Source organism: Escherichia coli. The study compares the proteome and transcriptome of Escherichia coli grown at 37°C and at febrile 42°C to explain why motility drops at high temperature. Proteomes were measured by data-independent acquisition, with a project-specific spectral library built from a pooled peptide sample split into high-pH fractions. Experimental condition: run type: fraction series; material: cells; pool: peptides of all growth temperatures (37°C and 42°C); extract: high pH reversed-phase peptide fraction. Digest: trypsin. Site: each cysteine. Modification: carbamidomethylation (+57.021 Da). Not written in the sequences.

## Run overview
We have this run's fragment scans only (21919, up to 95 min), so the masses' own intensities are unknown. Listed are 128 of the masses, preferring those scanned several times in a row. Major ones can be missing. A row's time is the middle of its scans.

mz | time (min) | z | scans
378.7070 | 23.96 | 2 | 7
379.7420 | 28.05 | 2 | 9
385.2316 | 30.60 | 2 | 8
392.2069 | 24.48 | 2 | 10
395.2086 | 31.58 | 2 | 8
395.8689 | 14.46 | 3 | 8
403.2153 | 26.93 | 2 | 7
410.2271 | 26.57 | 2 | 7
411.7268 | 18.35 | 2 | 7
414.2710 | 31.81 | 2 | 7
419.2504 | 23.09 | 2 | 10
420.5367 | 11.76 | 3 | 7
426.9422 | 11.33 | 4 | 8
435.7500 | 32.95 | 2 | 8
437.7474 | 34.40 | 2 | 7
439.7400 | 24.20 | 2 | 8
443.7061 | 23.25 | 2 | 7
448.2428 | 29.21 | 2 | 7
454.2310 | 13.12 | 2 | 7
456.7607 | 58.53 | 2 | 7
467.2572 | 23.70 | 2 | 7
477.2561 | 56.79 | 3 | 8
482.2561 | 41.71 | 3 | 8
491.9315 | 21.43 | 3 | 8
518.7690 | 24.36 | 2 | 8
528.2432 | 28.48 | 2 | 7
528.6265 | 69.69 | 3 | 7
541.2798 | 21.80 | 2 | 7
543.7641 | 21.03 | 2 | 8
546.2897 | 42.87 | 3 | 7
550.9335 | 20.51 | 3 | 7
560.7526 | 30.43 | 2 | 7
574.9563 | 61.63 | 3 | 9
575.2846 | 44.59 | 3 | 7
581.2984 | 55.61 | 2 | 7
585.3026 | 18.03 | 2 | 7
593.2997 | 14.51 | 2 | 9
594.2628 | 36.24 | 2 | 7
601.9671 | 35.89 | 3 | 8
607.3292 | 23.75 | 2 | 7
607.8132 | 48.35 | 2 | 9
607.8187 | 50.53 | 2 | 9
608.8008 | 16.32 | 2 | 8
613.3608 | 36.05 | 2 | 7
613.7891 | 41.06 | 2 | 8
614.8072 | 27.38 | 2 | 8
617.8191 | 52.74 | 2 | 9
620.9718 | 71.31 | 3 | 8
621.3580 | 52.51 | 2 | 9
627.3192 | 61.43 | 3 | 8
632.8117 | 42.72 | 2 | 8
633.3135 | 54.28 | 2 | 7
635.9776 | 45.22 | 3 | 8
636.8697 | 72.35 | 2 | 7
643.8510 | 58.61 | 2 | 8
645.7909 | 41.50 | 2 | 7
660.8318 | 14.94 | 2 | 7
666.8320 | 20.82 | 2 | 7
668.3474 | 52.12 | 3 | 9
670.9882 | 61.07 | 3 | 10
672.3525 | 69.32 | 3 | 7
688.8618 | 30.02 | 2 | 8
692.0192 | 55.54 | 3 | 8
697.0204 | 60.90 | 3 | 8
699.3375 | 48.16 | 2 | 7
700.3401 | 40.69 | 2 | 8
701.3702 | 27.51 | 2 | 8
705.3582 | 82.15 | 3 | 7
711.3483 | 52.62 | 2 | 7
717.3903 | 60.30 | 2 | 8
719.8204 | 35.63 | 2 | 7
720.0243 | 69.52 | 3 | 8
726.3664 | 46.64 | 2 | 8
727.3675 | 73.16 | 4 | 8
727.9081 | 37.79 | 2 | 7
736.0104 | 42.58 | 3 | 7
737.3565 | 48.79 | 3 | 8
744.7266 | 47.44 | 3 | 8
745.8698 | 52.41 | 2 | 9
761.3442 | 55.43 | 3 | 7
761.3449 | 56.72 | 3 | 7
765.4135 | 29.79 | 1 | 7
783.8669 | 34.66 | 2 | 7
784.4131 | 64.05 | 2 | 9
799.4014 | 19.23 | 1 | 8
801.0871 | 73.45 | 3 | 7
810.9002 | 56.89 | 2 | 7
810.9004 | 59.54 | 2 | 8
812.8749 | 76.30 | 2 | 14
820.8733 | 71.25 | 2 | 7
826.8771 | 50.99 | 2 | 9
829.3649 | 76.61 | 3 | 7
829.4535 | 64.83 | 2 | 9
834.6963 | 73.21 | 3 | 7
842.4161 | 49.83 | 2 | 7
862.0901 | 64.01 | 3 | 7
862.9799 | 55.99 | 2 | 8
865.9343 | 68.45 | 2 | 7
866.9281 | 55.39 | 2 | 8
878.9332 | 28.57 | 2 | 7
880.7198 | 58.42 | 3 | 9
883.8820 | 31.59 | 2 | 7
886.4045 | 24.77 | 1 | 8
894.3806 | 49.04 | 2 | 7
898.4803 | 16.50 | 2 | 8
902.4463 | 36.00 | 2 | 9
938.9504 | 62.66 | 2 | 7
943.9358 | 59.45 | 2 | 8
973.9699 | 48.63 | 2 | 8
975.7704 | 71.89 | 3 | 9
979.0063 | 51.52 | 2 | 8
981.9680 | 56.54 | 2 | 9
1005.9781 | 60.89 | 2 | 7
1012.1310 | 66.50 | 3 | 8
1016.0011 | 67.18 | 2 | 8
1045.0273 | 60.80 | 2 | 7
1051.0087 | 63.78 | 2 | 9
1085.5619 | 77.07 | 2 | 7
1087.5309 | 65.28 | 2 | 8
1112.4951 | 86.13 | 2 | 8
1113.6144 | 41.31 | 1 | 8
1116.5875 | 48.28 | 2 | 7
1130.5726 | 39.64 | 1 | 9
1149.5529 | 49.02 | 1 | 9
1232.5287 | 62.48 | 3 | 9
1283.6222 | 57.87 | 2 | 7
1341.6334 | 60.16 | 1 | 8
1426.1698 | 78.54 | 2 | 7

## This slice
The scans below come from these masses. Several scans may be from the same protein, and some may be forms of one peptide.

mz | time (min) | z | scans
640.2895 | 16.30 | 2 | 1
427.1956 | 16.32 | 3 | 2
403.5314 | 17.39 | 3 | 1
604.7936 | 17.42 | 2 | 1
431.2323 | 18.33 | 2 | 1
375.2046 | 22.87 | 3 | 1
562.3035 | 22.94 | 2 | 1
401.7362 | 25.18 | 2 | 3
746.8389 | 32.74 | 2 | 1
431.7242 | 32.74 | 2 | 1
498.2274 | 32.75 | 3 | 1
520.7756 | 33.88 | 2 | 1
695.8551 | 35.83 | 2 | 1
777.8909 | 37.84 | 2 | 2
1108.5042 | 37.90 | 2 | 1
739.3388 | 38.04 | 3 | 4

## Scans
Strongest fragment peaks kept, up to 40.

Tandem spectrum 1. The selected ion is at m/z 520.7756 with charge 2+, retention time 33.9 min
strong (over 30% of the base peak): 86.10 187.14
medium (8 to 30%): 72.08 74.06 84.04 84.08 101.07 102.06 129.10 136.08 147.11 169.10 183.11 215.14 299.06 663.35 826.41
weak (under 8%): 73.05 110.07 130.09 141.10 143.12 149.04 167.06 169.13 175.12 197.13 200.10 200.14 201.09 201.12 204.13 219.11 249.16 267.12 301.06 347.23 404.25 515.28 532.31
Marked peaks:
147.11 y(1) +K
347.23 y(3) +SL
404.25 y(4) +G
532.31 y(5) +Q
663.35 y(6) +M
826.41 y(7) +Y
215.14 b(2) +TL
129.10 y(1)-H2O
130.09 y(1)-NH3
515.28 y(5)-NH3
197.13 b(2)-H2O
74.06 a(1)
187.14 a(2)
183.11 internal SL-H2O
201.12 internal SL
84.04 imm Q-NH3
84.08 imm K-NH3
86.10 imm L/I
101.07 imm Q
136.08 imm Y
Top candidate: TLYMQGSLK
Confidence in the match: 99%
Source protein: Fe(3+) dicitrate transport protein FecA (fecA, P13036)

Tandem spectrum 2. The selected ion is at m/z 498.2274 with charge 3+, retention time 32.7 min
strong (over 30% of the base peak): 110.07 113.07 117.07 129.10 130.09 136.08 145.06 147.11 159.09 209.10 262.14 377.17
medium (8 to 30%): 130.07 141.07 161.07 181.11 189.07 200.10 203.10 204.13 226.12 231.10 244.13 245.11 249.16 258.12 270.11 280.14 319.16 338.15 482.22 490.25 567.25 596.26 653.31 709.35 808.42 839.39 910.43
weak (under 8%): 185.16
Marked peaks:
147.11 y(1) +K
262.14 y(2) +D
377.17 y(3) +D
490.25 y(4) +L
653.31 y(5) +Y
839.39 y(6) +W
910.43 y(7) +A
145.06 b(2) +SG
129.10 y(1)-H2O
130.09 y(1)-NH3
244.13 y(2)-H2O
245.11 y(2)-NH3
117.07 a(2)
181.11 internal AH-CO
203.10 internal TE-CO
209.10 internal AH
231.10 internal TE
258.12 internal AW
280.14 internal AHA
338.15 internal EAH
110.07 imm H
136.08 imm Y
159.09 imm W
Top candidate: SGTEAHAWYLDDK
Confidence in the match: 99%
Source protein: Fe(3+) dicitrate transport protein FecA (fecA, P13036)

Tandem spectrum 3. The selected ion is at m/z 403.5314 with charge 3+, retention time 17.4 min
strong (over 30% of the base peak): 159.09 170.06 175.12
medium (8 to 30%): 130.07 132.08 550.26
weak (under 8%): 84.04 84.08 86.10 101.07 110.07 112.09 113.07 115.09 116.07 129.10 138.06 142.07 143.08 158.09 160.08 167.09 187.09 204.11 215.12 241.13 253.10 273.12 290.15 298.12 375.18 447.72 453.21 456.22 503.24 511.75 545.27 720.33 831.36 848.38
Marked peaks:
175.12 y(1) +R
290.15 y(2) +D
453.21 y(3) +Y
550.26 y(4) +P
447.72 y(7)^2 +STR
511.75 y(8)^2 +Q
158.09 y(1)-NH3
273.12 y(2)-NH3
503.24 y(8)-NH3^2
298.12 b(2)-NH3
84.04 imm Q-NH3
101.07 imm Q
112.09 imm R-NH3
159.09 imm W
Top candidate: WQSTRPYDR
Confidence in the match: 99%
Source protein: Fe(3+) dicitrate transport protein FecA (fecA, P13036)

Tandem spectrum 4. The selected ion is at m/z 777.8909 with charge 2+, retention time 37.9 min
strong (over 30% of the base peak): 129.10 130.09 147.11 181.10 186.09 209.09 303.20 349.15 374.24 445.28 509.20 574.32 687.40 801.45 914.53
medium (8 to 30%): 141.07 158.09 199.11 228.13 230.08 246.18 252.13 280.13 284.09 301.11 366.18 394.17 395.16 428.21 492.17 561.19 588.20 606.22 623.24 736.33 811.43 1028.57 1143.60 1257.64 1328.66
Marked peaks:
147.11 y(1) +K
246.18 y(2) +V
303.20 y(3) +G
374.24 y(4) +A
445.28 y(5) +A
574.32 y(6) +E
687.40 y(7) +L
801.45 y(8) +N
914.53 y(9) +I
1028.57 y(10) +N
1143.60 y(11) +D
1257.64 y(12) +N
129.10 y(1)-H2O
130.09 y(1)-NH3
209.09 b(2)-H2O
280.13 b(3)-H2O
394.17 b(4)-H2O
395.16 b(4)-NH3
509.20 b(5)-H2O
623.24 b(6)-H2O
736.33 b(7)-H2O
199.11 a(2)
158.09 internal AN-CO
186.09 internal AN
228.13 internal NI
230.08 internal ND
301.11 internal AND
428.21 internal NLEA
Top candidate: EPANDNINLEAAGVK
Confidence in the match: 99%
Source protein: Glutathione reductase (gor, P06715)

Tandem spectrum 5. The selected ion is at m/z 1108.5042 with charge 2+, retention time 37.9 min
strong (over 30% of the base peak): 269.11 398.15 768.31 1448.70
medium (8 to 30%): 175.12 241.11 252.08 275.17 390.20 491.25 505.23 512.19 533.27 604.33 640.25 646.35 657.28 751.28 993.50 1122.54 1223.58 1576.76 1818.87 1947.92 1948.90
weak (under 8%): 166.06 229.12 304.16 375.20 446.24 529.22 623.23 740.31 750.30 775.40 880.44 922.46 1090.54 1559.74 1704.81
Marked peaks:
175.12 y(1) +R
304.16 y(2) +E
375.20 y(3) +A
446.24 y(4) +A
533.27 y(5) +S
646.35 y(6) +L
775.40 y(7) +E
922.46 y(8) +F
993.50 y(9) +A
1122.54 y(10) +E
1223.58 y(11) +T
1448.70 y(13) +PQ
1576.76 y(14) +Q
1704.81 y(15) +Q
1818.87 y(16) +N
269.11 b(2) +MH
398.15 b(3) +E
512.19 b(4) +N
640.25 b(5) +Q
768.31 b(6) +Q
1559.74 y(14)-NH3
623.23 b(5)-NH3
750.30 b(6)-H2O
751.28 b(6)-NH3
241.11 a(2)
740.31 a(6)
390.20 internal FEL
Top candidate: MHENQQPQTEAFELSAAER
Confidence in the match: 99%
Source protein: NADH-quinone oxidoreductase subunit E (nuoE, P0AFD1)

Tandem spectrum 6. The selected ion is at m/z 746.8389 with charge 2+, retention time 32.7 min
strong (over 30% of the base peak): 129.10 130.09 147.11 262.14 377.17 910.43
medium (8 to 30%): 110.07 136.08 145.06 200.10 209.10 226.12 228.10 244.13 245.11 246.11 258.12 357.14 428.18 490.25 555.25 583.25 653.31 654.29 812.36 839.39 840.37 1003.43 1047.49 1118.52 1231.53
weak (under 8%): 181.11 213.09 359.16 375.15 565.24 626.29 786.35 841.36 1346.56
The same neutral mass as scan 2, in a different charge state and at about the same time. Shared peaks include scan 2's b(2), y(1), y(2), y(3), y(4), y(5), y(6) and y(7).
Marked peaks:
147.11 y(1) +K
262.14 y(2) +D
377.17 y(3) +D
490.25 y(4) +L
653.31 y(5) +Y
839.39 y(6) +W
910.43 y(7) +A
1047.49 y(8) +H
1118.52 y(9) +A
145.06 b(2) +SG
246.11 b(3) +T
375.15 b(4) +E
583.25 b(6) +AH
654.29 b(7) +A
840.37 b(8) +W
1003.43 b(9) +Y
1231.53 b(11) +LD
1346.56 b(12) +D
129.10 y(1)-H2O
130.09 y(1)-NH3
244.13 y(2)-H2O
245.11 y(2)-NH3
359.16 y(3)-H2O
228.10 b(3)-H2O
357.14 b(4)-H2O
428.18 b(5)-H2O
565.24 b(6)-H2O
555.25 a(6)
626.29 a(7)
812.36 a(8)
181.11 internal AH-CO
209.10 internal AH
258.12 internal AW
110.07 imm H
136.08 imm Y
Top candidate: SGTEAHAWYLDDK
Confidence in the match: 99%
Source protein: Fe(3+) dicitrate transport protein FecA (fecA, P13036)

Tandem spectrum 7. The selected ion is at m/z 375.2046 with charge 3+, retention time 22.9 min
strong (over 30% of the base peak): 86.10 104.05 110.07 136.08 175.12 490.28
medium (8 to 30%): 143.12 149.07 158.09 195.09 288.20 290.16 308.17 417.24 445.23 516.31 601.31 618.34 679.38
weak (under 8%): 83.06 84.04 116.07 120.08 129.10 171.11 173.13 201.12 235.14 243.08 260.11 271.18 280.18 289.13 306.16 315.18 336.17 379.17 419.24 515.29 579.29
Marked peaks:
175.12 y(1) +R
288.20 y(2) +L
417.24 y(3) +E
516.31 y(4) +V
679.38 y(5) +Y
195.09 b(2) +HG
308.17 b(3) +L
445.23 b(4) +H
158.09 y(1)-NH3
271.18 y(2)-NH3
290.16 b(3)-H2O
280.18 a(3)
143.12 internal GL-CO
171.11 internal GL
84.04 imm E-H2O
86.10 imm L/I
110.07 imm H
136.08 imm Y
Top candidate: HGLHYVELR
Confidence in the match: 99%
Source protein: Adenosine deaminase (add, P22333)

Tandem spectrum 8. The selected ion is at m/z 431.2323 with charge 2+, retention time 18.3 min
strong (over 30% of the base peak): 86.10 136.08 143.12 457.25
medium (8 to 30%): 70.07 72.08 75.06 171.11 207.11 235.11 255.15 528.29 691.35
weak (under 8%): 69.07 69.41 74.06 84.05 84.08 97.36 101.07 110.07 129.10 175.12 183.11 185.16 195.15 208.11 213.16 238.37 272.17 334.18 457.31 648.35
Marked peaks:
175.12 y(1) +R
272.17 y(2) +P
457.25 y(4) +GQ
528.29 y(5) +A
691.35 y(6) +Y
171.11 b(2) +GI
334.18 b(3) +Y
255.15 y(2)-NH3
143.12 a(2)
207.11 internal YA-CO
235.11 internal YA
70.07 imm P
84.05 imm Q-NH3
86.10 imm L/I
101.07 imm Q
136.08 imm Y
Top candidate: GIYAGQPR
Confidence in the match: 99%
Source protein: Fe(3+) dicitrate transport protein FecA (fecA, P13036)

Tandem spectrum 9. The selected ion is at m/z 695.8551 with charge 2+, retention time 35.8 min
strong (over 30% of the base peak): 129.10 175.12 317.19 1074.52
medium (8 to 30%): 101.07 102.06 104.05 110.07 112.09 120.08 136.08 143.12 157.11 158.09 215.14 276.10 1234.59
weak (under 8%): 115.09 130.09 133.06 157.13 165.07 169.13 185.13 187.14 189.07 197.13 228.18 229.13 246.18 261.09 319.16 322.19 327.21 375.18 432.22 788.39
Marked peaks:
175.12 y(1) +R
317.19 y(3) +AA
432.22 y(4) +D
788.39 y(7) +NIE
1234.59 y(11)
327.21 b(3) +RVA
1074.52 b(9)
157.11 y(1)-H2O
158.09 y(1)-NH3
229.13 y(2)-NH3
228.18 a(2)
102.06 imm E
112.09 imm R-NH3
120.08 imm F
Top candidate: RVAFENIEDAAR
Confidence in the match: 99%
Source protein: Adenosine deaminase (add, P22333)

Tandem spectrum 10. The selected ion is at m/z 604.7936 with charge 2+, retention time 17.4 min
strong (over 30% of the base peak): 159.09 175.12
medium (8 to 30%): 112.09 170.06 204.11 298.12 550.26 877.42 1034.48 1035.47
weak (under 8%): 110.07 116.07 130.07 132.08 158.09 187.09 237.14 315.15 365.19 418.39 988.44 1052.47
Marked peaks:
175.12 y(1) +R
550.26 y(4) +PYD
315.15 b(2) +WQ
1034.48 b(8)
158.09 y(1)-NH3
877.42 y(7)-NH3
298.12 b(2)-NH3
112.09 imm R-NH3
159.09 imm W
Top candidate: WQSTRPYDR
Confidence in the match: 90%
Source protein: Fe(3+) dicitrate transport protein FecA (fecA, P13036)

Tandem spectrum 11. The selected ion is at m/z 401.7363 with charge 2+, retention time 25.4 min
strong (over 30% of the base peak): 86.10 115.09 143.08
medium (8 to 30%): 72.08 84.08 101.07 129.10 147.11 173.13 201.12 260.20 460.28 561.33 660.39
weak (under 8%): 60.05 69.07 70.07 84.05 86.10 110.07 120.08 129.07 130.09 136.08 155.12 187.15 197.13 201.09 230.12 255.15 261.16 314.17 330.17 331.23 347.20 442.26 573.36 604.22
Marked peaks:
147.11 y(1) +K
260.20 y(2) +L
331.23 y(3) +A
460.28 y(4) +E
573.36 y(5) +I
660.39 y(6) +S
143.08 b(2) +AA
230.12 b(3) +S
129.10 y(1)-H2O
130.09 y(1)-NH3
442.26 y(4)-H2O
115.09 a(2)
173.13 internal SI-CO
201.09 internal EA
201.12 internal SI
314.17 internal IEA
330.17 internal SIE
60.05 imm S
84.05 imm E-H2O
84.08 imm K-NH3
86.10 imm L/I
Top candidate: AASIEALK
Confidence in the match: 99%
Source protein: NADH-quinone oxidoreductase subunit E (nuoE, P0AFD1)

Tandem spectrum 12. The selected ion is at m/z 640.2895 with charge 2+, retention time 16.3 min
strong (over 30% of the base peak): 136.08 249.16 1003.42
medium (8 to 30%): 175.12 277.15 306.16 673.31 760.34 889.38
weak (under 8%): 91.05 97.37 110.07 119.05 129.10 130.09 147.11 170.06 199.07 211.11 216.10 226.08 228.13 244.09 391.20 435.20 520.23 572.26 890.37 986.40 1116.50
Marked peaks:
175.12 y(1) +R
306.16 y(2) +M
435.20 y(3) +E
572.26 y(4) +H
673.31 y(5) +T
760.34 y(6) +S
889.38 y(7) +E
1003.42 y(8) +N
1116.50 y(9) +L
277.15 b(2) +YL
391.20 b(3) +N
520.23 b(4) +E
986.40 y(8)-NH3
249.16 a(2)
216.10 internal NE-CO
226.08 internal NE-H2O
228.13 internal LN
244.09 internal NE
110.07 imm H
136.08 imm Y
Top candidate: YLNESTHEMR
Confidence in the match: 99%
Source protein: Fe(3+) dicitrate transport protein FecA (fecA, P13036)

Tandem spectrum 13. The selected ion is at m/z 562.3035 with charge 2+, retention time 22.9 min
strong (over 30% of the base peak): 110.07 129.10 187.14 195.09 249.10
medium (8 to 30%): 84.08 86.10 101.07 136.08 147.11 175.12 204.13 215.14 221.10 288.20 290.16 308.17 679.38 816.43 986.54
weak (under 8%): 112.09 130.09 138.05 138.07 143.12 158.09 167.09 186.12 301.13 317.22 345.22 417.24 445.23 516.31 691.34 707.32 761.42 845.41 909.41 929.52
The same neutral mass as scan 7, at another charge and at about the same time. The peaks in common include scan 7's b(2), b(3), b(4), y(1), y(2), y(3), y(4) and y(5).
Marked peaks:
175.12 y(1) +R
288.20 y(2) +L
417.24 y(3) +E
516.31 y(4) +V
679.38 y(5) +Y
816.43 y(6) +H
929.52 y(7) +L
986.54 y(8) +G
195.09 b(2) +HG
308.17 b(3) +L
445.23 b(4) +H
158.09 y(1)-NH3
290.16 b(3)-H2O
167.09 a(2)
301.13 internal HY
86.10 imm L/I
110.07 imm H
112.09 imm R-NH3
136.08 imm Y
Top candidate: HGLHYVELR
Confidence in the match: 99%
Source protein: Adenosine deaminase (add, P22333)

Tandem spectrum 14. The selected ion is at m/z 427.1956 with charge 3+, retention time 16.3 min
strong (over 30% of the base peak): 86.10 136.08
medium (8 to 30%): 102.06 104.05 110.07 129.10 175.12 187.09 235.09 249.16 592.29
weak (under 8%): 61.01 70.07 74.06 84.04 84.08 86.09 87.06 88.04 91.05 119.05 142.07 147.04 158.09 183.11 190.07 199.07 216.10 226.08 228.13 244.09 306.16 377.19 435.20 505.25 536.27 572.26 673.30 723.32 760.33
Same neutral mass as scan 12, in a different charge state and at about the same time. Recurring here: scan 12's y(1), y(2), y(3), y(4), y(5) and y(6).
Marked peaks:
175.12 y(1) +R
306.16 y(2) +M
435.20 y(3) +E
572.26 y(4) +H
673.30 y(5) +T
760.33 y(6) +S
158.09 y(1)-NH3
249.16 a(2)
216.10 internal NE-CO
226.08 internal NE-H2O
228.13 internal LN
244.09 internal NE
74.06 imm T
84.04 imm E-H2O
86.10 imm L/I
87.06 imm N
102.06 imm E
104.05 imm M
110.07 imm H
136.08 imm Y
Top candidate: YLNESTHEMR
Confidence in the match: 99%
Source protein: Fe(3+) dicitrate transport protein FecA (fecA, P13036)
Probably co-isolated: MMSQAMR, 2+, precursor 427.69. Ions: y(3) 377.19, y(4) 505.25, y(5) 592.29, y(6) 723.32

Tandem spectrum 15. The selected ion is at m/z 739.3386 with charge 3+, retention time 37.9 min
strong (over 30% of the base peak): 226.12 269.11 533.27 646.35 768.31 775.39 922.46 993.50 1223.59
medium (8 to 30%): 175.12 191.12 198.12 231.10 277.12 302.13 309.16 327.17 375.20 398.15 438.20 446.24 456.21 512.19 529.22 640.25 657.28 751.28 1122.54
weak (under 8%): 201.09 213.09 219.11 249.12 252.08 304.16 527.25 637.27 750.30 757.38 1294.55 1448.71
The same neutral mass as scan 5, in a different charge state and at about the same time. Shared peaks include scan 5's y(5), y(6), y(7), y(8), y(9), y(10), y(11) and y(13).
Marked peaks:
175.12 y(1) +R
304.16 y(2) +E
375.20 y(3) +A
446.24 y(4) +A
533.27 y(5) +S
646.35 y(6) +L
775.39 y(7) +E
922.46 y(8) +F
993.50 y(9) +A
1122.54 y(10) +E
1223.59 y(11) +T
1448.71 y(13) +PQ
269.11 b(2) +MH
398.15 b(3) +E
512.19 b(4) +N
640.25 b(5) +Q
768.31 b(6) +Q
1294.55 b(11)
757.38 y(7)-H2O
750.30 b(6)-H2O
751.28 b(6)-NH3
191.12 internal AF-CO
198.12 internal QP-CO
201.09 internal EA
213.09 internal TE-H2O
219.11 internal AF
226.12 internal QP
231.10 internal TE
249.12 internal FE-CO
277.12 internal FE
302.13 internal TEA
309.16 internal PQT-H2O
327.17 internal PQT
456.21 internal PQTE
527.25 internal PQTEA
Top candidate: MHENQQPQTEAFELSAAER
Confidence in the match: 99%
Source protein: NADH-quinone oxidoreductase subunit E (nuoE, P0AFD1)

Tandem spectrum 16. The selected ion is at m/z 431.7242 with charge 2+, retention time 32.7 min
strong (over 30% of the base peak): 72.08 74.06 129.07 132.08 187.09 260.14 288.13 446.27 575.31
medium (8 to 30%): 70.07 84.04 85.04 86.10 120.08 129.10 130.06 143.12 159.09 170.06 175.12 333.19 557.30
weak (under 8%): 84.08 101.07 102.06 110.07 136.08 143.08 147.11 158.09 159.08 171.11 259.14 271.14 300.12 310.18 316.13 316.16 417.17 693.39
Marked peaks:
175.12 y(1) +R
333.19 y(3) +GT
446.27 y(4) +L
575.31 y(5) +E
288.13 b(2) +TW
417.17 b(3) +E
158.09 y(1)-NH3
259.14 y(2)-NH3
316.16 y(3)-NH3
557.30 y(5)-H2O
74.06 a(1)
260.14 a(2)
143.12 internal LG-CO
159.08 internal GT
171.11 internal LG
316.13 internal WE
84.04 imm E-H2O
86.10 imm L/I
102.06 imm E
159.09 imm W
Top candidate: TWELGTR
Confidence in the match: 99%
Source protein: Fe(3+) dicitrate transport protein FecA (fecA, P13036)

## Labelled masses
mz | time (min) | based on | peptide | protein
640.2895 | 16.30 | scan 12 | YLNESTHEMR | fecA
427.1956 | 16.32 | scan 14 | YLNESTHEMR | fecA
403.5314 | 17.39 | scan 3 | WQSTRPYDR | fecA
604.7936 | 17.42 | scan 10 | WQSTRPYDR | fecA
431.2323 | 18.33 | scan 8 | GIYAGQPR | fecA
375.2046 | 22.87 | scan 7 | HGLHYVELR | add
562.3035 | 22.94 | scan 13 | HGLHYVELR | add
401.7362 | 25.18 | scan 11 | AASIEALK | nuoE
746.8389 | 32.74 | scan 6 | SGTEAHAWYLDDK | fecA
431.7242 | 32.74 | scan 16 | TWELGTR | fecA
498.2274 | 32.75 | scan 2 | SGTEAHAWYLDDK | fecA
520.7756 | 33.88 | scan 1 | TLYMQGSLK | fecA
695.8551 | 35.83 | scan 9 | RVAFENIEDAAR | add
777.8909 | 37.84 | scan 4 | EPANDNINLEAAGVK | gor
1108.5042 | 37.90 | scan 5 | MHENQQPQTEAFELSAAER | nuoE
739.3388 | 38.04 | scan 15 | MHENQQPQTEAFELSAAER | nuoE

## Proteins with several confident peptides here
- Scans 1, 2, 3, 6, 8, 10, 12, 14 and 16: 6 peptides of Fe(3+) dicitrate transport protein FecA (fecA, P13036). These scans cover residues 357-365, 443-452, 475-487, 572-578 and 757-773 of its 774 residues.
- Scans 5, 11 and 15: 2 peptides of NADH-quinone oxidoreductase subunit E (nuoE, P0AFD1). These scans cover residues 1-19 and 34-41 of its 166 residues.
- Scans 7, 9 and 13: 2 peptides of Adenosine deaminase (add, P22333). These scans cover residues 78-98 of its 333 residues.